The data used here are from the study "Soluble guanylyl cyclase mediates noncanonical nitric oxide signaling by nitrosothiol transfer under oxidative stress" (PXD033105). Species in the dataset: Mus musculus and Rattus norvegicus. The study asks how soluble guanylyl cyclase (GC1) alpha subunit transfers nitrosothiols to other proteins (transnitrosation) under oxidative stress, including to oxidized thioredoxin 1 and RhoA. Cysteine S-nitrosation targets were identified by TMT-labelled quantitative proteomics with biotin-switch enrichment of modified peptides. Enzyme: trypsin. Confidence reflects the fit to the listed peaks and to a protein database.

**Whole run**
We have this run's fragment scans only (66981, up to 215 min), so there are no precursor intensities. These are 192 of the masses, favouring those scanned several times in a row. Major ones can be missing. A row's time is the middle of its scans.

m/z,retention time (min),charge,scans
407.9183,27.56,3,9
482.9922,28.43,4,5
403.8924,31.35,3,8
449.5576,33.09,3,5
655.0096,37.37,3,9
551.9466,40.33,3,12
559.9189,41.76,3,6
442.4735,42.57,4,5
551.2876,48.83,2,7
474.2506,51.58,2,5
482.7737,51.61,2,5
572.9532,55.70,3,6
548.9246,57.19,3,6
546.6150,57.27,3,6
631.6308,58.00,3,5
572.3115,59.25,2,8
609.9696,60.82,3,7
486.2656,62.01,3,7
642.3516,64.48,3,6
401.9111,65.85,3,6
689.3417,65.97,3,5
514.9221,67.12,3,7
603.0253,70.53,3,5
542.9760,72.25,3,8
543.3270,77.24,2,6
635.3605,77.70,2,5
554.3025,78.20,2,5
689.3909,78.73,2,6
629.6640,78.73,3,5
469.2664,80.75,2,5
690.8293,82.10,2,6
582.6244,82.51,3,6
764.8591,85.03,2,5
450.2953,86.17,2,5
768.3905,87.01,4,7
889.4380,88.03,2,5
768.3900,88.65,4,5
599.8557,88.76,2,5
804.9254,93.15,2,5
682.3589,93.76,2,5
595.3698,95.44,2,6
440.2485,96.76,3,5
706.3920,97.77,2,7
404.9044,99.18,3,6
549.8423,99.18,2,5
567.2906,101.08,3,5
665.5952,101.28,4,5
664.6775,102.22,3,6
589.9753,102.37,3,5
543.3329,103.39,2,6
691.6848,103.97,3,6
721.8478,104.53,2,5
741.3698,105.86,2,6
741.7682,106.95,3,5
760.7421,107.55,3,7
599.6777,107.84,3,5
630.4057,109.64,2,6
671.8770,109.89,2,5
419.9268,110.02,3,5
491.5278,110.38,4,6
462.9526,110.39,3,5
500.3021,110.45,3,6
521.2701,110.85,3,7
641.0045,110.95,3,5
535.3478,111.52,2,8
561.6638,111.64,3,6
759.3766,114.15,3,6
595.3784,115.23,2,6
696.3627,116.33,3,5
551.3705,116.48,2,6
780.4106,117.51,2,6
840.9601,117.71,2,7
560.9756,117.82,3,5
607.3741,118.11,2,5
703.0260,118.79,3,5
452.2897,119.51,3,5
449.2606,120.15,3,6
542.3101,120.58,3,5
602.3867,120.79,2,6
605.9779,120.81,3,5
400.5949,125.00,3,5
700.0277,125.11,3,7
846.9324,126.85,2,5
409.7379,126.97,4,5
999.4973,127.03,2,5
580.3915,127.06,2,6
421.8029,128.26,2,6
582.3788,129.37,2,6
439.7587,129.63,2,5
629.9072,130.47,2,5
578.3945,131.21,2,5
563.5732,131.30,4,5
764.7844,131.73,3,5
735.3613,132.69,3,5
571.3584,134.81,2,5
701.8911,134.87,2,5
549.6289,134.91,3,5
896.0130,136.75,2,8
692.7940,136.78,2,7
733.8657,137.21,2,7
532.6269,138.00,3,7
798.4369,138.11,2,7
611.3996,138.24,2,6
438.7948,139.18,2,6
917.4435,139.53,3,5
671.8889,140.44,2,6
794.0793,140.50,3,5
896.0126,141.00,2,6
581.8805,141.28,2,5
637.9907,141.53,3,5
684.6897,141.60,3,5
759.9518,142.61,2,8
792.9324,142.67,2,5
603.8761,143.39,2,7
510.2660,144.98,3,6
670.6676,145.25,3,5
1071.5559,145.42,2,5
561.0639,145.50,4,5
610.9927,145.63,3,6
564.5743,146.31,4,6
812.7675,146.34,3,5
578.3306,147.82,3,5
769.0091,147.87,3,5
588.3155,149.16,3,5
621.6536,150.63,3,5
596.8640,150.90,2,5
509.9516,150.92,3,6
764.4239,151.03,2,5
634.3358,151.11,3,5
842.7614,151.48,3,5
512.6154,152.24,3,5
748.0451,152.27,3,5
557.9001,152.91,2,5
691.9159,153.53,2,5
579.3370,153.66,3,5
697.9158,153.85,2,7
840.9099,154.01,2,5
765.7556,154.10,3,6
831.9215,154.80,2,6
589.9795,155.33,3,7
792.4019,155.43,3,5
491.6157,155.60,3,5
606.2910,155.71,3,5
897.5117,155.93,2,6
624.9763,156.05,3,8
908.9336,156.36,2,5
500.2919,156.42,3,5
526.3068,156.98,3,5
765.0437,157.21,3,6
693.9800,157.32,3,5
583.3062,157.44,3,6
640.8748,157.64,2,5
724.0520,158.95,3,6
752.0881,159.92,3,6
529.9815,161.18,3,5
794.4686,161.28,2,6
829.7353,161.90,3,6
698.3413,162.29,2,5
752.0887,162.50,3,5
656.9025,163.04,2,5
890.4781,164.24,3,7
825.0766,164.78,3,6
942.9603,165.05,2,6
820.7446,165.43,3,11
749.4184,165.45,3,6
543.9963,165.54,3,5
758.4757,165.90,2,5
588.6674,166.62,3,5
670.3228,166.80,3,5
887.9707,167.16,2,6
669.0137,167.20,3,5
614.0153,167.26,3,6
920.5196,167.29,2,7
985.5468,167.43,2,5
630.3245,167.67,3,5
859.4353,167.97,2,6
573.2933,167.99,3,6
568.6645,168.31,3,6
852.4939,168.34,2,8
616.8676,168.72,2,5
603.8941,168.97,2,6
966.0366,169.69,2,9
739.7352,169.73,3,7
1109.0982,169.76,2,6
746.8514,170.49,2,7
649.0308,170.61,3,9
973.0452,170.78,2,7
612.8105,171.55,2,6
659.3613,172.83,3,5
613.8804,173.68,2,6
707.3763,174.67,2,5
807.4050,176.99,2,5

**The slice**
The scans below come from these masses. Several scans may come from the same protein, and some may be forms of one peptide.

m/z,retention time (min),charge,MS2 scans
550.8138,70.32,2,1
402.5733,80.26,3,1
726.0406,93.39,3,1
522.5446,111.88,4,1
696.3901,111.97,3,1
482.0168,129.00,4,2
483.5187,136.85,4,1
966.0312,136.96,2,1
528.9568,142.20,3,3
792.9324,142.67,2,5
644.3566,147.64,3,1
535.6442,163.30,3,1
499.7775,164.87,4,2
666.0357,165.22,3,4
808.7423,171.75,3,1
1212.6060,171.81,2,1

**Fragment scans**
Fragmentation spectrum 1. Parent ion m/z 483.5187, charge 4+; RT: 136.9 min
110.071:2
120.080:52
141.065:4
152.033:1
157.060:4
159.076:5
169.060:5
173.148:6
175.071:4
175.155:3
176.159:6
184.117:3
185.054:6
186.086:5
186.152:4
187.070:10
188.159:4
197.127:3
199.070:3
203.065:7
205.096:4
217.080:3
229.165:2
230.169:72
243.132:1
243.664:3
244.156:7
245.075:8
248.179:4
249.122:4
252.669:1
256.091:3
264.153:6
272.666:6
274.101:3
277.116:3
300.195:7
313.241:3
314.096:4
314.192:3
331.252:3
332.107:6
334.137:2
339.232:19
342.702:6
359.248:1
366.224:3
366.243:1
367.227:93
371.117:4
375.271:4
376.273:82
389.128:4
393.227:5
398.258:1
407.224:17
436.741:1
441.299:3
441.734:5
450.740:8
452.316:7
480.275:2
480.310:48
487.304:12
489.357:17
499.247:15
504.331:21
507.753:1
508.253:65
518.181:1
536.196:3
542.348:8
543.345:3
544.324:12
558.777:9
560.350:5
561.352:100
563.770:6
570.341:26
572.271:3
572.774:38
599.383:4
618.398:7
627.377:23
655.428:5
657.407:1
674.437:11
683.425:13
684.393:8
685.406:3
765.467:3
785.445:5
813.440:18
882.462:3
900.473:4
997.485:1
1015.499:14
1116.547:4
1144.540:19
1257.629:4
Ranked matches:
  [+229.1629]-HIFGESDELIGQK[+229.1629] - almost certain
Source protein: Triosephosphate isomerase (Tpi1, P48500, Rattus norvegicus)
Peak annotations:
* 561.352 = y3
* 367.227 = b1
* 376.273 = y1
* 230.169 = cleaved tag
* 508.253 = b7^2
* 120.080 = Imm-F
* 480.310 = b2
* 572.774 = b8^2
* 627.377 = b3
* 504.331 = y2
* 1144.540 = b8
* 339.232 = a1
* 813.440 = b5
* 407.224 = b5^2
* 499.247 = b7-H2O^2
* 1015.499 = b7
* 487.304 = y2-NH3
* 544.324 = y3-NH3
* 674.437 = y4
* 187.070 = internal GE
* 450.740 = b6^2
* 684.393 = b4
* 245.075 = internal DE
* 203.065 = internal SD
* 452.316 = a2
* 244.156 = y2-NH3^2
* 332.107 = internal ESD
* 342.702 = b4^2
* 185.054 = internal SD-H2O
* 563.770 = b8-H2O^2
* 272.666 = y3-NH3^2
* 169.060 = internal GE-H2O
* 441.734 = b6-H2O^2
* 186.086 = internal GQ
* 159.076 = internal GE-CO
* 785.445 = a5
* 599.383 = a3
* 205.096 = internal FG
* 314.096 = internal ESD-H2O
* 900.473 = b6
* 1116.547 = a8
* 1257.629 = b9
* 389.128 = internal GESD
* 175.071 = internal SD-CO
* 314.192 = b3^2
* 543.345 = y3-H2O
* 256.091 = internal GES-H2O
* 274.101 = internal GES
* 882.462 = b6-H2O
* 217.080 = internal ES
* 199.070 = internal ES-H2O
* 184.117 = b1^2
* 110.071 = Imm-H
* 334.137 = internal FGE
* 657.407 = y4-NH3
* 252.669 = y2^2
* 359.248 = y1-NH3
* 997.485 = b7-H2O
* 243.132 = internal EL

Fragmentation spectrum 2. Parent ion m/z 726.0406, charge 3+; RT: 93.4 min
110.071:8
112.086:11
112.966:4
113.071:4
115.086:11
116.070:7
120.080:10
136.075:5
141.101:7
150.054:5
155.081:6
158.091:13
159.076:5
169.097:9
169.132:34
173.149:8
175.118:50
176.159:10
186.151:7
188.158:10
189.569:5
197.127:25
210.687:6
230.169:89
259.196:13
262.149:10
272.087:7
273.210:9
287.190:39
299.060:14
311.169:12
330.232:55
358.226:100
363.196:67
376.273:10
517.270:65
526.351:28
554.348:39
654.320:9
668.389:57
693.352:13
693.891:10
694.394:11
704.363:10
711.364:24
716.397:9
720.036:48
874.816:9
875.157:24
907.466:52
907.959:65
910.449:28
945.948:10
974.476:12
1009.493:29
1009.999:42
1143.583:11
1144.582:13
Ranked matches:
  [+229.1629]-GAPVNVSSSDLTGRQDTSR - highly likely
Source protein: Casein kinase I isoform delta (Csnk1d, Q06486, Rattus norvegicus)
Peak annotations:
* 358.226 = b2
* 230.169 = cleaved tag
* 363.196 = y3
* 517.270 = y9^2
* 668.389 = b5
* 330.232 = a2
* 907.466 = b16^2
* 175.118 = y1
* 720.036 = p-H2O^3
* 287.190 = b1
* 554.348 = b4
* 169.132 = internal PV-CO
* 526.351 = a4
* 197.127 = internal PV
* 1144.582 = b10 isotope
* 158.091 = y1-NH3
* 259.196 = a1
* 311.169 = internal PVN
* 1143.583 = b10
* 112.086 = Imm-R-NH3
* 262.149 = y2
* 169.097 = internal AP
* 141.101 = internal AP-CO
* 159.076 = internal TG

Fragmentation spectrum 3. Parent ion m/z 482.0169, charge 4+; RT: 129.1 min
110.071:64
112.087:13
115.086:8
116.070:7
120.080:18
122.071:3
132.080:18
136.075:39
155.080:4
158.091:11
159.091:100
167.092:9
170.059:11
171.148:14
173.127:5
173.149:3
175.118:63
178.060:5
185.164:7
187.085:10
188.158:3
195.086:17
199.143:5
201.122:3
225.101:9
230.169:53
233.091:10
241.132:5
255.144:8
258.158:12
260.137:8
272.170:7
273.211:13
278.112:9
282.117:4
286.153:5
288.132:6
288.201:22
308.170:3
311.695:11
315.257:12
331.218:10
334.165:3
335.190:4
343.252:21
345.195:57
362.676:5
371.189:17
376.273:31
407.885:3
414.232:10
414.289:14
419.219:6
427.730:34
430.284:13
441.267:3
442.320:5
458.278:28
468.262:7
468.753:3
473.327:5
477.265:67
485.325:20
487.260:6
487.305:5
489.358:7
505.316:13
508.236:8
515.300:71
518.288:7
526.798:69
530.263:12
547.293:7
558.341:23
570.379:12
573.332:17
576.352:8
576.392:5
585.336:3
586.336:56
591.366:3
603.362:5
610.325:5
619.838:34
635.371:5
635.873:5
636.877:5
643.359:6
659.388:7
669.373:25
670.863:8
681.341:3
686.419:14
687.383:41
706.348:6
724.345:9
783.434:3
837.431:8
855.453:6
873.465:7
Ranked matches:
  [+229.1629]-DLGATWVVLGHSERR - almost certain
Source protein: Triosephosphate isomerase (Tpi1, P48500, Rattus norvegicus)
Peak annotations:
* 159.091 = Imm-W
* 515.300 = b3
* 526.798 = y9^2
* 477.265 = y8^2
* 110.071 = Imm-H
* 175.118 = y1
* 345.195 = b1
* 586.336 = b4
* 230.169 = cleaved tag
* 687.383 = b5
* 619.838 = y10^2
* 427.730 = y7^2
* 458.278 = b2
* 669.373 = b5-H2O
* 558.341 = a4
* 195.086 = internal GH
* 371.189 = y6^2
* 171.148 = internal VV-CO
* 112.087 = Imm-R-NH3
* 430.284 = a2
* 258.158 = internal WV-CO
* 530.263 = y4-NH3
* 158.091 = y1-NH3
* 331.218 = y2
* 167.092 = internal GH-CO
* 724.345 = y6-NH3
* 837.431 = y7-NH3
* 260.137 = internal TW-CO
* 547.293 = y4
* 873.465 = b6
* 659.388 = a5
* 518.288 = y9-NH3^2
* 468.262 = y8-H2O^2
* 288.132 = internal TW
* 419.219 = y7-NH3^2
* 855.453 = b6-H2O
* 199.143 = internal VV
* 487.305 = a3
* 286.153 = internal WV
* 362.676 = y6-NH3^2
* 282.117 = internal GHS
* 334.165 = y5-NH3^2
* 308.170 = internal LGH
* 468.753 = y8-NH3^2

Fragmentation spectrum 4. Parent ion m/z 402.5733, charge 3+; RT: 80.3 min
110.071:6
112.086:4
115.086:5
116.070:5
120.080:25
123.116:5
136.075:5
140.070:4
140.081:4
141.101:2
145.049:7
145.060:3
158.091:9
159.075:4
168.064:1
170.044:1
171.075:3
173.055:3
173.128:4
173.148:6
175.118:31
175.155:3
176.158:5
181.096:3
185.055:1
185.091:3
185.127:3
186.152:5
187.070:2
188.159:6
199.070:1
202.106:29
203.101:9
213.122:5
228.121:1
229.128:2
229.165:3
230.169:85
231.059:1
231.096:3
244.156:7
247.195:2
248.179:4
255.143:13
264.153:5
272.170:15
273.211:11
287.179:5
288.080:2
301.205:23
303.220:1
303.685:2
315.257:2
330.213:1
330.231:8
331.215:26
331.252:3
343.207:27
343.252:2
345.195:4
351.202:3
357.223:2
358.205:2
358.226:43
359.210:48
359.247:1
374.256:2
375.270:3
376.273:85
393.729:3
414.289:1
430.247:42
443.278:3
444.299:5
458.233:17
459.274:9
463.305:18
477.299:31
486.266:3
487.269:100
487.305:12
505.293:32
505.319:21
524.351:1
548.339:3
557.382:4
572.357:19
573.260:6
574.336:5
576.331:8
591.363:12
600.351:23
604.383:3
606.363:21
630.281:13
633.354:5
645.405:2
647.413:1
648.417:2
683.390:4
Ranked matches:
  [+229.1629]-EAGITEK[+229.1629] - highly likely
Source protein: Triosephosphate isomerase (Tpi1, P48500, Rattus norvegicus)
Peak annotations:
* 487.269 = b3
* 376.273 = y1
* 230.169 = cleaved tag
* 359.210 = b1
* 430.247 = b2
* 331.215 = a1
* 600.351 = b4
* 606.363 = y3
* 505.319 = y2
* 572.357 = a4
* 487.305 = y2-H2O
* 459.274 = a3
* 244.156 = y2-H2O^2
* 683.390 = b5-H2O
* 303.685 = y3^2
* 359.247 = y1-NH3

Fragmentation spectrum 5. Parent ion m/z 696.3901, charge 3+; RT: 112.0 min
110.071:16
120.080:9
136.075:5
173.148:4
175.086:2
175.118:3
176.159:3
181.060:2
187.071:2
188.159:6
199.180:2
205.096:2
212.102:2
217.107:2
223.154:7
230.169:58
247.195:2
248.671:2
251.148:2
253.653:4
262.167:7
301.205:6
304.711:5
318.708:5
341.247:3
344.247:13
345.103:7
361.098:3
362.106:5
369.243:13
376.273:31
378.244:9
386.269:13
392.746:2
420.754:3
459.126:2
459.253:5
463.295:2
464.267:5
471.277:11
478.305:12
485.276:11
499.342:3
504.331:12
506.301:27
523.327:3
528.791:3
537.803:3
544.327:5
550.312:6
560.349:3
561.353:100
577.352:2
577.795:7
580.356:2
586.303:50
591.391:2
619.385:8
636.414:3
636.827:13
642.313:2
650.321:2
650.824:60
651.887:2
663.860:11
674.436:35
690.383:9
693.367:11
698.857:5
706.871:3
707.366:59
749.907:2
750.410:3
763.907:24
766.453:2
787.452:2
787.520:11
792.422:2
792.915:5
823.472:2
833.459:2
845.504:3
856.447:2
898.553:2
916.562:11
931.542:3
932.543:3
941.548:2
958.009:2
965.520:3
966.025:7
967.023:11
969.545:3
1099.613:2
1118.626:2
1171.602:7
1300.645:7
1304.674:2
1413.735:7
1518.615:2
Against scan 1, this peptide measures about 156.10 Da heavier. Shared peaks include scan 1's y1, y2, y3 and y4. Shifted by that mass, divided by the ion's charge: scan 1's b1 to 523.327 (b2 here), b1^2 to 262.167 (b2^2 here), b2 to 636.414 (b3 here), b4^2 to 420.754 (b5^2 here), b5 to 969.545 (b6 here).
Ranked matches:
  [+229.1629]-RHIFGESDELIGQK[+229.1629] - almost certain
Source protein: Triosephosphate isomerase (Tpi1, P48500, Rattus norvegicus)
Peak annotations:
* 561.353 = y3
* 650.824 = b9^2
* 707.366 = b10^2
* 230.169 = cleaved tag
* 586.303 = b8^2
* 674.436 = y4
* 376.273 = y1
* 506.301 = b2-NH3
* 763.907 = b11^2
* 110.071 = Imm-H
* 386.269 = b1
* 504.331 = y2
* 485.276 = b6^2
* 787.520 = y5
* 916.562 = y6
* 120.080 = Imm-F
* 690.383 = p-H2O^3
* 619.385 = b3-NH3
* 1300.645 = b9
* 1413.735 = b10
* 577.795 = b8-NH3^2
* 223.154 = internal HI-CO
* 1171.602 = b8
* 262.167 = b2^2
* 698.857 = b10-NH3^2
* 318.708 = b3^2
* 544.327 = y3-NH3
* 253.653 = b2-NH3^2
* 528.791 = b7^2
* 969.545 = b6
* 420.754 = b5^2
* 523.327 = b2
* 636.414 = b3
* 792.422 = b12^2
* 856.447 = b13^2
* 187.071 = internal GE
* 766.453 = b4-NH3
* 823.472 = b5-NH3
* 251.148 = internal HI
* 941.548 = a6
* 642.313 = b9-NH3^2
* 898.553 = y6-H2O
* 1118.626 = y8
* 1304.674 = y10
* 205.096 = internal FG

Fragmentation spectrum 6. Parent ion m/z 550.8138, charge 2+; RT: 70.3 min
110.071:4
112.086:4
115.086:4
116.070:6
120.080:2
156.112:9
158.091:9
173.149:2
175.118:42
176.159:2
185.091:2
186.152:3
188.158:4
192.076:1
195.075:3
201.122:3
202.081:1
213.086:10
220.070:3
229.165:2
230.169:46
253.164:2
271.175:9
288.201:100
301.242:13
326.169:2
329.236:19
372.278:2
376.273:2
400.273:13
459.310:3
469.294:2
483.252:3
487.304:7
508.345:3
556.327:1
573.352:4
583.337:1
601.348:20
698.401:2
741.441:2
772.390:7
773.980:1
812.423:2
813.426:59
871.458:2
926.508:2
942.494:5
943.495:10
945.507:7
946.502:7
Ranked matches:
  [+229.1629]-VASNPDLR - almost certain
Source protein: Cyclic GMP-AMP phosphodiesterase SMPDL3A (Smpdl3a, Q641Z7, Rattus norvegicus)
Peak annotations:
* 288.201 = y2
* 813.426 = b6
* 230.169 = cleaved tag
* 175.118 = y1
* 601.348 = b4
* 329.236 = b1
* 301.242 = a1
* 400.273 = b2
* 213.086 = internal PD
* 158.091 = y1-NH3
* 271.175 = y2-NH3
* 487.304 = b3
* 772.390 = y7
* 112.086 = Imm-R-NH3
* 573.352 = a4
* 459.310 = a3
* 483.252 = y4-NH3
* 185.091 = internal PD-CO
* 372.278 = a2
* 326.169 = internal PDL
* 469.294 = b3-H2O
* 698.401 = b5
* 926.508 = b7
* 583.337 = b4-H2O
* 202.081 = internal SN

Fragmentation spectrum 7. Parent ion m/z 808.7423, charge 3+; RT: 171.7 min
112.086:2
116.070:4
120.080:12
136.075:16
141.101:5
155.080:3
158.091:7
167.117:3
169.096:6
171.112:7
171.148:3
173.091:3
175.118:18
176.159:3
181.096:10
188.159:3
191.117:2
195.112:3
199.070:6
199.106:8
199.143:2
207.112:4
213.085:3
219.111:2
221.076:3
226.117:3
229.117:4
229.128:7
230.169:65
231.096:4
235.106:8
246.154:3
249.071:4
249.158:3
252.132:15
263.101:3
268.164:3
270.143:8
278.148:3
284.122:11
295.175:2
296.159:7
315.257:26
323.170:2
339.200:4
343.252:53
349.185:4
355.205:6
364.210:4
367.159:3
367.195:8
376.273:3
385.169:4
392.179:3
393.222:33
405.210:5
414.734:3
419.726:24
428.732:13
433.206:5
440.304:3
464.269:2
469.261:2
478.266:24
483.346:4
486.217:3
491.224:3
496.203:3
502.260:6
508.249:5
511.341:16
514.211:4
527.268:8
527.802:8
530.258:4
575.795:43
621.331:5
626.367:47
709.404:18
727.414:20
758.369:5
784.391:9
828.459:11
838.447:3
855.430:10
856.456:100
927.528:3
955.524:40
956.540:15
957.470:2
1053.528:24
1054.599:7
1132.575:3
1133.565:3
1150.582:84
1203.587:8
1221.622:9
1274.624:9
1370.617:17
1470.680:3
Ranked matches:
  [+229.1629]-LPADTEVVC[+45.9877]APPTAYIDFAR - almost certain
Source protein: Triosephosphate isomerase (Tpi1, P48500, Rattus norvegicus)
Peak annotations:
* 856.456 = b6
* 1150.582 = y10
* 230.169 = cleaved tag
* 343.252 = b1
* 626.367 = b4
* 575.795 = y10^2
* 955.524 = b7
* 393.222 = y3
* 315.257 = a1
* 1053.528 = y9
* 727.414 = b5
* 175.118 = y1
* 709.404 = b5-H2O
* 1370.617 = y12
* 136.075 = Imm-Y
* 511.341 = b3
* 252.132 = internal PTA-H2O
* 120.080 = Imm-F
* 284.122 = internal PAD
* 828.459 = a6
* 855.430 = y7
* 181.096 = internal PT-H2O
* 1221.622 = y11
* 1274.624 = b10
* 784.391 = y6
* 270.143 = internal PTA
* 367.195 = internal APPT
* 1203.587 = b9
* 527.268 = y9^2
* 235.106 = internal AY
* 199.106 = internal PT
* 158.091 = y1-NH3
* 229.128 = y2-NH3
* 171.112 = internal PT-CO
* 296.159 = internal PPT
* 1054.599 = b8
* 169.096 = internal PA
* 141.101 = internal PA-CO
* 621.331 = y5
* 433.206 = internal PTAY
* 508.249 = y4
* 385.169 = internal PADT
* 207.112 = internal AY-CO
* 483.346 = a3
* 249.071 = internal VC[+45.9877]
* 514.211 = internal PADTE
* 229.117 = internal EV
* 530.258 = internal PPTAY
* 231.096 = internal TE
* 838.447 = b6-H2O
* 263.101 = internal DF
* 927.528 = a7
* 195.112 = internal PP
* 491.224 = y4-NH3
* 392.179 = internal YID
* 278.148 = internal PPT-H2O
* 440.304 = b2
* 155.080 = internal TA-H2O
* 1133.565 = y10-NH3
* 171.148 = internal VV-CO
* 221.076 = internal VC[+45.9877]-CO
* 167.117 = internal PP-CO
* 213.085 = internal TE-H2O
* 173.091 = internal TA
* 1132.575 = y10-H2O
* 246.154 = y2
* 112.086 = Imm-R-NH3
* 219.111 = internal FA
* 199.143 = internal VV
* 191.117 = internal FA-CO

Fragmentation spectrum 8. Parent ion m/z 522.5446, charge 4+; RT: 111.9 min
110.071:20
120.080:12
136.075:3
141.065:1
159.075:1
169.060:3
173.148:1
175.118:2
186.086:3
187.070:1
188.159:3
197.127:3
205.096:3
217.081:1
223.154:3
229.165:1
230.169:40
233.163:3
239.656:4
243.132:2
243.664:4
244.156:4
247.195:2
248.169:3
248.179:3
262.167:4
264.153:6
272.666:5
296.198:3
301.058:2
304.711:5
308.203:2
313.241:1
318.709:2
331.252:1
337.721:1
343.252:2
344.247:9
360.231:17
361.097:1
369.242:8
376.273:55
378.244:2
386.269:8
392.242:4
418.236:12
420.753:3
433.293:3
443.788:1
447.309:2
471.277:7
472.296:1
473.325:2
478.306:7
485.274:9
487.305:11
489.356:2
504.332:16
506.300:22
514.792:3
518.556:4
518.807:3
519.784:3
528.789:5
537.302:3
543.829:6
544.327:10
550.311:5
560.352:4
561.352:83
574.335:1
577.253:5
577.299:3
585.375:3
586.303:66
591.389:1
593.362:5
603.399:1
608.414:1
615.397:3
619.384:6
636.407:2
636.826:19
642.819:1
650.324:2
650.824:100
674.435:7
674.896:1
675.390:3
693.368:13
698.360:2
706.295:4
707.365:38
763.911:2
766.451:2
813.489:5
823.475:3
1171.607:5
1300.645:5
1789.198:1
The same neutral mass as scan 5, at another charge and at about the same time. The peaks in common include scan 5's b9, b9^2, b10^2, b11^2, y1, y2, y3 and y4.
Ranked matches:
  [+229.1629]-RHIFGESDELIGQK[+229.1629] - almost certain
Source protein: Triosephosphate isomerase (Tpi1, P48500, Rattus norvegicus)
Peak annotations:
* 650.824 = b9^2
* 561.352 = y3
* 586.303 = b8^2
* 376.273 = y1
* 230.169 = cleaved tag
* 707.365 = b10^2
* 506.300 = b2-NH3
* 110.071 = Imm-H
* 504.332 = y2
* 120.080 = Imm-F
* 487.305 = y2-NH3
* 544.327 = y3-NH3
* 485.274 = b6^2
* 386.269 = b1
* 674.435 = y4
* 619.384 = b3-NH3
* 1300.645 = b9
* 1171.607 = b8
* 528.789 = b7^2
* 272.666 = y3-NH3^2
* 392.242 = b4^2
* 262.167 = b2^2
* 244.156 = y2-NH3^2
* 169.060 = internal GE-H2O
* 519.784 = b7-H2O^2
* 577.299 = b8-H2O^2
* 186.086 = internal GQ
* 420.753 = b5^2
* 823.475 = b5-NH3
* 205.096 = internal FG
* 636.407 = b3
* 763.911 = b11^2
* 243.132 = internal EL
* 698.360 = b10-H2O^2
* 318.709 = b3^2
* 766.451 = b4-NH3
* 608.414 = a3
* 217.081 = internal ES
* 187.070 = internal GE
* 159.075 = internal GE-CO
* 337.721 = y4^2

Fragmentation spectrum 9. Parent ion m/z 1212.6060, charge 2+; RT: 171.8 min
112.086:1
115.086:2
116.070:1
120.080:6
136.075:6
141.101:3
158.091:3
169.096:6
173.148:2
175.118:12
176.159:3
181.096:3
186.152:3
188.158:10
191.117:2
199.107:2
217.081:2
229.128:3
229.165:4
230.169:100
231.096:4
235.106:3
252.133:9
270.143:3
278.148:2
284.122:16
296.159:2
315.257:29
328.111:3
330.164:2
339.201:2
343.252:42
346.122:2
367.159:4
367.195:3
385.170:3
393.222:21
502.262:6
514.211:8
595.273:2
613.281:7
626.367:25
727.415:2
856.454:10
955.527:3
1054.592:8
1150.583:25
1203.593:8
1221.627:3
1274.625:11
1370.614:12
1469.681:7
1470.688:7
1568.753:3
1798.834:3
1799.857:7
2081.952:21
Same neutral mass as scan 7, at another charge and at about the same time. Shared peaks include that scan's b8, b9, b10, y1, y3, y10, y11 and y12.
Ranked matches:
  [+229.1629]-LPADTEVVC[+45.9877]APPTAYIDFAR - almost certain
Source protein: Triosephosphate isomerase (Tpi1, P48500, Rattus norvegicus)
Peak annotations:
* 230.169 = cleaved tag
* 343.252 = b1
* 315.257 = a1
* 626.367 = b4
* 1150.583 = y10
* 2081.952 = y19
* 393.222 = y3
* 284.122 = internal PAD
* 175.118 = y1
* 1370.614 = y12
* 1274.625 = b10
* 856.454 = b6
* 252.133 = internal PTA-H2O
* 514.211 = internal PADTE
* 1203.593 = b9
* 1054.592 = b8
* 1470.688 = y13 isotope
* 1469.681 = y13
* 613.281 = internal PADTEV
* 169.096 = internal PA
* 120.080 = Imm-F
* 136.075 = Imm-Y
* 231.096 = internal TE
* 955.527 = b7
* 229.128 = y2-NH3
* 1798.834 = y16
* 385.170 = internal PADT
* 1221.627 = y11
* 158.091 = y1-NH3
* 1568.753 = y14
* 181.096 = internal PT-H2O
* 367.195 = internal APPT
* 270.143 = internal PTA
* 141.101 = internal PA-CO
* 235.106 = internal AY
* 328.111 = internal DTE-H2O
* 346.122 = internal DTE
* 727.415 = b5
* 296.159 = internal PPT
* 278.148 = internal PPT-H2O
* 330.164 = internal TEV
* 199.107 = internal PT
* 217.081 = internal DT
* 112.086 = Imm-R-NH3

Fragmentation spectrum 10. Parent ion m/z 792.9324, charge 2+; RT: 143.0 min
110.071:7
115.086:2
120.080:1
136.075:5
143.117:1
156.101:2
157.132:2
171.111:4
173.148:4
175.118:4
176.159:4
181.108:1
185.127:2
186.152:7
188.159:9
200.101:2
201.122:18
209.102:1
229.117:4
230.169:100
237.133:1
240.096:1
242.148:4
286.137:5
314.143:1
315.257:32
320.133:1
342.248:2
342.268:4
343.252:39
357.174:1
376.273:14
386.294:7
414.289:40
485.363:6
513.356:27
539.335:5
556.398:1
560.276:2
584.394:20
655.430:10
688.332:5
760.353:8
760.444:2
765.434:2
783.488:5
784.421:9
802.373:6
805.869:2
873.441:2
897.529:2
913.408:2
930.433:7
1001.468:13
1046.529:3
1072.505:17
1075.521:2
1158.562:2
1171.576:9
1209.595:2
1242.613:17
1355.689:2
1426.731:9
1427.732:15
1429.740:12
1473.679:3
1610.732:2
Ranked matches:
  [+229.1629]-IAVAAQNC[+45.9877]YK[+229.1629] - almost certain
Source protein: Triosephosphate isomerase (Tpi1, P48500, Rattus norvegicus)
Peak annotations:
* 230.169 = cleaved tag
* 414.289 = b2
* 343.252 = b1
* 315.257 = a1
* 513.356 = b3
* 584.394 = b4
* 1072.505 = y7
* 1242.613 = y9
* 376.273 = y1
* 1001.468 = y6
* 655.430 = b5
* 1171.576 = y8
* 784.421 = p-NH3^2
* 386.294 = a2
* 930.433 = y5
* 802.373 = y4
* 485.363 = a3
* 783.488 = b6
* 136.075 = Imm-Y
* 688.332 = y3
* 539.335 = y2
* 242.148 = internal AVA
* 171.111 = internal AV
* 1046.529 = b8
* 200.101 = internal AQ
* 897.529 = b7
* 1209.595 = b9
* 913.408 = y5-NH3
* 143.117 = internal AV-CO
* 556.398 = a4
* 314.143 = internal AQN

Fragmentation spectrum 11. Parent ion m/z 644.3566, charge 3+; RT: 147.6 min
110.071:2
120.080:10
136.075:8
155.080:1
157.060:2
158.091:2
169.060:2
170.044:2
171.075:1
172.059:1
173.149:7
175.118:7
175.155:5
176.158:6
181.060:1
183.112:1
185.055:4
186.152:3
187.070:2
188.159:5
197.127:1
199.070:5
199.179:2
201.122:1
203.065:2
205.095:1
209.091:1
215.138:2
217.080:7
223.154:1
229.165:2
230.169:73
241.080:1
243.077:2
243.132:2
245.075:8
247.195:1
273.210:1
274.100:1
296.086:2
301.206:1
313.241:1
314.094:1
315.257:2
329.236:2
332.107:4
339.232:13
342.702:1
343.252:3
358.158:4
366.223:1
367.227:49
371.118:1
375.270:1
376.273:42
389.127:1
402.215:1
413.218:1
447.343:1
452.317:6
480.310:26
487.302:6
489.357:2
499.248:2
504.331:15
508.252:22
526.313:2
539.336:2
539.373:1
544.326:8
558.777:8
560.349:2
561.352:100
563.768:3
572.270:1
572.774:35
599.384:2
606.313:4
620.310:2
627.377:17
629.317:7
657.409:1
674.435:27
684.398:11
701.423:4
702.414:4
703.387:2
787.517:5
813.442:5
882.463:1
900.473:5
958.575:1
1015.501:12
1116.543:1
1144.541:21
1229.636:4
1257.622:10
Same neutral mass as scan 1, in a different charge state, but 11 min later. The peaks in common include that scan's b7^2, b8, b8^2, b9, y1, y2, y3 and y4.
Ranked matches:
  [+229.1629]-HIFGESDELIGQK[+229.1629] - almost certain
Source protein: Triosephosphate isomerase (Tpi1, P48500, Rattus norvegicus)
Peak annotations:
* 561.352 = y3
* 230.169 = cleaved tag
* 367.227 = b1
* 376.273 = y1
* 572.774 = b8^2
* 674.435 = y4
* 480.310 = b2
* 508.252 = b7^2
* 1144.541 = b8
* 627.377 = b3
* 504.331 = y2
* 339.232 = a1
* 1015.501 = b7
* 684.398 = b4
* 1257.622 = b9
* 120.080 = Imm-F
* 245.075 = internal DE
* 544.326 = y3-NH3
* 629.317 = b9^2
* 217.080 = internal ES
* 452.317 = a2
* 487.302 = y2-NH3
* 199.070 = internal ES-H2O
* 813.442 = b5
* 900.473 = b6
* 787.517 = y5
* 185.055 = internal SD-H2O
* 332.107 = internal ESD
* 358.158 = internal DEL
* 1229.636 = a9
* 563.768 = b8-H2O^2
* 499.248 = b7-H2O^2
* 110.071 = Imm-H
* 203.065 = internal SD
* 169.060 = internal GE-H2O
* 243.132 = internal EL
* 620.310 = b9-H2O^2
* 599.384 = a3
* 215.138 = internal EL-CO
* 187.070 = internal GE
* 1116.543 = a8
* 389.127 = internal GESD
* 882.463 = b6-H2O
* 342.702 = b4^2
* 657.409 = y4-NH3
* 274.100 = internal GES
* 205.095 = internal FG
* 314.094 = internal ESD-H2O

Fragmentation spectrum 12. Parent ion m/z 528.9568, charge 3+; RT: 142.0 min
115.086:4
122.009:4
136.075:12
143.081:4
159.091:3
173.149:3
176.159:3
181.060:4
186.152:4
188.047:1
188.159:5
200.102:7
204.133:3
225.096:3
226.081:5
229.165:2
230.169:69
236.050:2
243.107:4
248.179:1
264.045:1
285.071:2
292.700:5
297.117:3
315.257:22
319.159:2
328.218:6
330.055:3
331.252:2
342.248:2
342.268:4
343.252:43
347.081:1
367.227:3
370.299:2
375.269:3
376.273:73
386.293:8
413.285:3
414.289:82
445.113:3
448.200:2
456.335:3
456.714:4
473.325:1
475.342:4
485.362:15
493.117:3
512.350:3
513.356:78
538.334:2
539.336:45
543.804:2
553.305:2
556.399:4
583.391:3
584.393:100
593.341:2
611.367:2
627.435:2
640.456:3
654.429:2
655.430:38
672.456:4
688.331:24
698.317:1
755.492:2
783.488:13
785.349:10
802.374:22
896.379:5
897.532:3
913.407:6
Same neutral mass as scan 10, in a different charge state. The peaks in common include scan 10's b4, b5, b6, b7, y1, y2, y3 and y4.
Ranked matches:
  [+229.1629]-IAVAAQNC[+45.9877]YK[+229.1629] - almost certain
Source protein: Triosephosphate isomerase (Tpi1, P48500, Rattus norvegicus)
Peak annotations:
* 584.393 = b4
* 414.289 = b2
* 513.356 = b3
* 376.273 = y1
* 230.169 = cleaved tag
* 539.336 = y2
* 343.252 = b1
* 655.430 = b5
* 688.331 = y3
* 802.374 = y4
* 315.257 = a1
* 485.362 = a3
* 783.488 = b6
* 136.075 = Imm-Y
* 785.349 = y4-NH3
* 386.293 = a2
* 200.102 = internal AQ
* 913.407 = y5-NH3
* 556.399 = a4
* 143.081 = internal AA
* 243.107 = internal QN
* 115.086 = internal AA-CO
* 897.532 = b7
* 627.435 = a5
* 236.050 = internal NC[+45.9877]-CO
* 755.492 = a6
* 264.045 = internal NC[+45.9877]

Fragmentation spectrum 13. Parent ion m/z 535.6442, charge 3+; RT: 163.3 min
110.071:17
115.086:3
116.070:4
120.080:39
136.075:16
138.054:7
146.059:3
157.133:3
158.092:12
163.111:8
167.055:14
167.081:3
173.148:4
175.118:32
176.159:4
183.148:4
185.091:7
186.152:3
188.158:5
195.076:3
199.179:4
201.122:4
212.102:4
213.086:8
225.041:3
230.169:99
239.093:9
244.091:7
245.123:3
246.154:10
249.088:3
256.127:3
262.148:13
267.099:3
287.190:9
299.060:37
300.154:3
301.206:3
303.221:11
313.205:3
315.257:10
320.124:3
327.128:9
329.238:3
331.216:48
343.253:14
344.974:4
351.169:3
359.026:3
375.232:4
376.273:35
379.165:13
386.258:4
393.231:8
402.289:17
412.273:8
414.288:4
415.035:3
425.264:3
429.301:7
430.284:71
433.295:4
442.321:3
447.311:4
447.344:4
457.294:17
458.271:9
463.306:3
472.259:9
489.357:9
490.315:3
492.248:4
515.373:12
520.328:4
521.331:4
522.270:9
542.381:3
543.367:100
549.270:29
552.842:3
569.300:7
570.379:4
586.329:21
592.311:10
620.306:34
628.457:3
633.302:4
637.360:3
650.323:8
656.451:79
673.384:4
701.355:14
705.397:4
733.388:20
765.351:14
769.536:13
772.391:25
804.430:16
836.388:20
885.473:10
Ranked matches:
  [+229.1629]-TVLLLADQM[+15.9949]ISR - almost certain
Source protein: Casein kinase I isoform delta (Csnk1d, Q06486, Rattus norvegicus) (or a close relative)
Peak annotations:
* 543.367 = b3
* 230.169 = cleaved tag
* 656.451 = b4
* 430.284 = b2
* 331.216 = b1
* 175.118 = y1
* 772.391 = y7-CH4SO
* 586.329 = y5-CH4SO
* 836.388 = y7
* 402.289 = a2
* 701.355 = y6-CH4SO
* 765.351 = y6
* 262.148 = y2
* 769.536 = b5
* 515.373 = a3
* 158.092 = y1-NH3
* 303.221 = a1
* 885.473 = y8-CH4SO
* 458.271 = y4-CH4SO
* 522.270 = y4
* 412.273 = b2-H2O
* 650.323 = y5
* 375.232 = y3
* 633.302 = y5-NH3
* 245.123 = y2-NH3
* 628.457 = a4
* 300.154 = internal LAD

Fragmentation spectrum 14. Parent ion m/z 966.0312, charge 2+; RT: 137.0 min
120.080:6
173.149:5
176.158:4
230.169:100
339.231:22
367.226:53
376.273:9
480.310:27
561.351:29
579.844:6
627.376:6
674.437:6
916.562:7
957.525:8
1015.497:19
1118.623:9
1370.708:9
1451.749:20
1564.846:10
The same neutral mass as scan 11, at another charge, but 11 min earlier. Shared peaks include that scan's b1, b2, b3, b7, y1, y3 and y4.
Ranked matches:
  [+229.1629]-HIFGESDELIGQK[+229.1629] - almost certain
Source protein: Triosephosphate isomerase (Tpi1, P48500, Rattus norvegicus)
Peak annotations:
* 230.169 = cleaved tag
* 367.226 = b1
* 561.351 = y3
* 480.310 = b2
* 339.231 = a1
* 1451.749 = y11
* 1015.497 = b7
* 1564.846 = y12
* 1370.708 = b10
* 1118.623 = y8
* 376.273 = y1
* 957.525 = p-NH3^2
* 916.562 = y6
* 627.376 = b3
* 120.080 = Imm-F
* 674.437 = y4

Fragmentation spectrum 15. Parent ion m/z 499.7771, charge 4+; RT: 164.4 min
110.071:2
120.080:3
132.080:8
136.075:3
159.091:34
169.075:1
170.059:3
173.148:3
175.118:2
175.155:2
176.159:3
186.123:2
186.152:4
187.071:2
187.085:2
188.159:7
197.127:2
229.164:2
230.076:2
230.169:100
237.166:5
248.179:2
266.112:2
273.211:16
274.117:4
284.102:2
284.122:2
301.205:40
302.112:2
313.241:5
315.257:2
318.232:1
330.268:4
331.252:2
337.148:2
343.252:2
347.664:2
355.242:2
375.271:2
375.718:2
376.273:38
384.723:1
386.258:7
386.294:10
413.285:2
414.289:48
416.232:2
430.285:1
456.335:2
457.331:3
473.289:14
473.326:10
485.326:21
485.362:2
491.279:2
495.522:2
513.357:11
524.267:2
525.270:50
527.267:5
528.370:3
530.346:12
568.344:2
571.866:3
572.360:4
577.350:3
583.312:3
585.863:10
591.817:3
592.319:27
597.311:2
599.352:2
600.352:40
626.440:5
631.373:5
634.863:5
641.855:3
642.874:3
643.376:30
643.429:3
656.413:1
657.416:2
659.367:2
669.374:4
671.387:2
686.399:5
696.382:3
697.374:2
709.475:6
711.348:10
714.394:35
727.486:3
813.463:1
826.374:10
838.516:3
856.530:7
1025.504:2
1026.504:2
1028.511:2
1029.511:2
Ranked matches:
  [+229.1629]-AIADNVK[+229.1629]DWC[+45.9877]K[+229.1629] - almost certain
Source protein: Triosephosphate isomerase (Tpi1, P48500, Rattus norvegicus)
Peak annotations:
* 230.169 = cleaved tag
* 525.270 = y2
* 414.289 = b2
* 600.352 = b4
* 301.205 = b1
* 376.273 = y1
* 714.394 = b5
* 159.091 = Imm-W
* 643.376 = b8^2
* 592.319 = y5^2
* 485.326 = b3
* 273.211 = a1
* 473.289 = internal K[+229.1629]D
* 826.374 = y4
* 711.348 = y3
* 386.294 = a2
* 585.863 = b7^2
* 634.863 = b8-NH3^2
* 686.399 = a5
* 274.117 = internal DW-CO
* 572.360 = a4
* 696.382 = b5-H2O
* 577.350 = b7-NH3^2
* 457.331 = a3
* 641.855 = y6^2
* 583.312 = y5-H2O^2
* 230.076 = internal DN
* 697.374 = b5-NH3
* 302.112 = internal DW
* 187.071 = internal AD
* 347.664 = y3-NH3^2
* 495.522 = p-NH3^4
* 659.367 = internal K[+229.1629]DW
* 813.463 = b6

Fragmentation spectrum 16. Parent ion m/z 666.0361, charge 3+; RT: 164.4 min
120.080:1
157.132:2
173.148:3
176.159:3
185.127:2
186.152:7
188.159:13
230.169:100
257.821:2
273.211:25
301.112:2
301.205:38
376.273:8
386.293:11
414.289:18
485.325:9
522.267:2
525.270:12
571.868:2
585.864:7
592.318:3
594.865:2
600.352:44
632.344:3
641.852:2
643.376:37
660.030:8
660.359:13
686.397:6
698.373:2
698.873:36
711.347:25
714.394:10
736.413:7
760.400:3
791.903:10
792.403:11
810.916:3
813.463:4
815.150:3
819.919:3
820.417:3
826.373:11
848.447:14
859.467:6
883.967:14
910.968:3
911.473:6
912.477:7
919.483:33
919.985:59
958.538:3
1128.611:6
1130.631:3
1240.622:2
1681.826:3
The same neutral mass as scan 15, at another charge and at about the same time. Shared peaks include scan 15's b7^2, b8^2, y1, y2, y3, y4, y5^2 and y6^2.
Ranked matches:
  [+229.1629]-AIADNVK[+229.1629]DWC[+45.9877]K[+229.1629] - almost certain
Source protein: Triosephosphate isomerase (Tpi1, P48500, Rattus norvegicus)
Peak annotations:
* 230.169 = cleaved tag
* 600.352 = b4
* 301.205 = b1
* 643.376 = b8^2
* 698.873 = y7^2
* 711.347 = y3
* 273.211 = a1
* 414.289 = b2
* 848.447 = y10^2
* 660.359 = p-NH3^3
* 525.270 = y2
* 792.403 = y9^2 isotope
* 826.373 = y4
* 386.293 = a2
* 714.394 = b5
* 791.903 = y9^2
* 485.325 = b3
* 660.030 = p-H2O^3
* 376.273 = y1
* 736.413 = b9^2
* 585.864 = b7^2
* 686.397 = a5
* 813.463 = b6
* 810.916 = b10^2
* 592.318 = y5^2
* 157.132 = internal IA-CO
* 641.852 = y6^2
* 185.127 = internal IA
* 301.112 = internal ADN
Probable co-eluting peptide: [+229.1629]-SDSLAGVVIADSEYPSR, charge 3, m/z 665.68; its peaks: y4 522.267, b4 632.344, b6 760.400, b7 859.467, b8 958.538

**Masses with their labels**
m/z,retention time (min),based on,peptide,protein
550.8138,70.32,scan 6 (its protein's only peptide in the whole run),[+229.1629]-VASNPDLR,Smpdl3a (rests on one peptide)
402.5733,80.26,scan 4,[+229.1629]-EAGITEK[+229.1629],Tpi1
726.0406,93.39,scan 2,[+229.1629]-GAPVNVSSSDLTGRQDTSR,Csnk1d
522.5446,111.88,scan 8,[+229.1629]-RHIFGESDELIGQK[+229.1629],Tpi1
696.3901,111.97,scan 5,[+229.1629]-RHIFGESDELIGQK[+229.1629],Tpi1
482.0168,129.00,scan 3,[+229.1629]-DLGATWVVLGHSERR,Tpi1
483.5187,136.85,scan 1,[+229.1629]-HIFGESDELIGQK[+229.1629],Tpi1
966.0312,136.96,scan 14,[+229.1629]-HIFGESDELIGQK[+229.1629],Tpi1
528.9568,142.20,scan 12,[+229.1629]-IAVAAQNC[+45.9877]YK[+229.1629],Tpi1
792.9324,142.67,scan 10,[+229.1629]-IAVAAQNC[+45.9877]YK[+229.1629],Tpi1
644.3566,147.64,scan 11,[+229.1629]-HIFGESDELIGQK[+229.1629],Tpi1
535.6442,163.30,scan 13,[+229.1629]-TVLLLADQM[+15.9949]ISR,Csnk1d (or a close relative)
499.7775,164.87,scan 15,[+229.1629]-AIADNVK[+229.1629]DWC[+45.9877]K[+229.1629],Tpi1
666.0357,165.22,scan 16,[+229.1629]-AIADNVK[+229.1629]DWC[+45.9877]K[+229.1629],Tpi1
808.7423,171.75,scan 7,[+229.1629]-LPADTEVVC[+45.9877]APPTAYIDFAR,Tpi1
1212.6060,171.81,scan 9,[+229.1629]-LPADTEVVC[+45.9877]APPTAYIDFAR,Tpi1

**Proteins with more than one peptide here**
- Scans 1, 3, 4, 5, 7, 8, 9, 10, 11, 12, 14, 15 and 16: 7 peptides of Triosephosphate isomerase (Tpi1, P48500, Rattus norvegicus). These scans cover residues 34-53, 60-69, 86-113, 136-142 and 150-160 of its 249 residues.
- Scans 2 and 13: 2 peptides of Casein kinase I isoform delta (Csnk1d, Q06486, Rattus norvegicus). These scans cover residues 104-115 and 376-394 of its 415 residues. 1 of the peptides could also come from a close relative.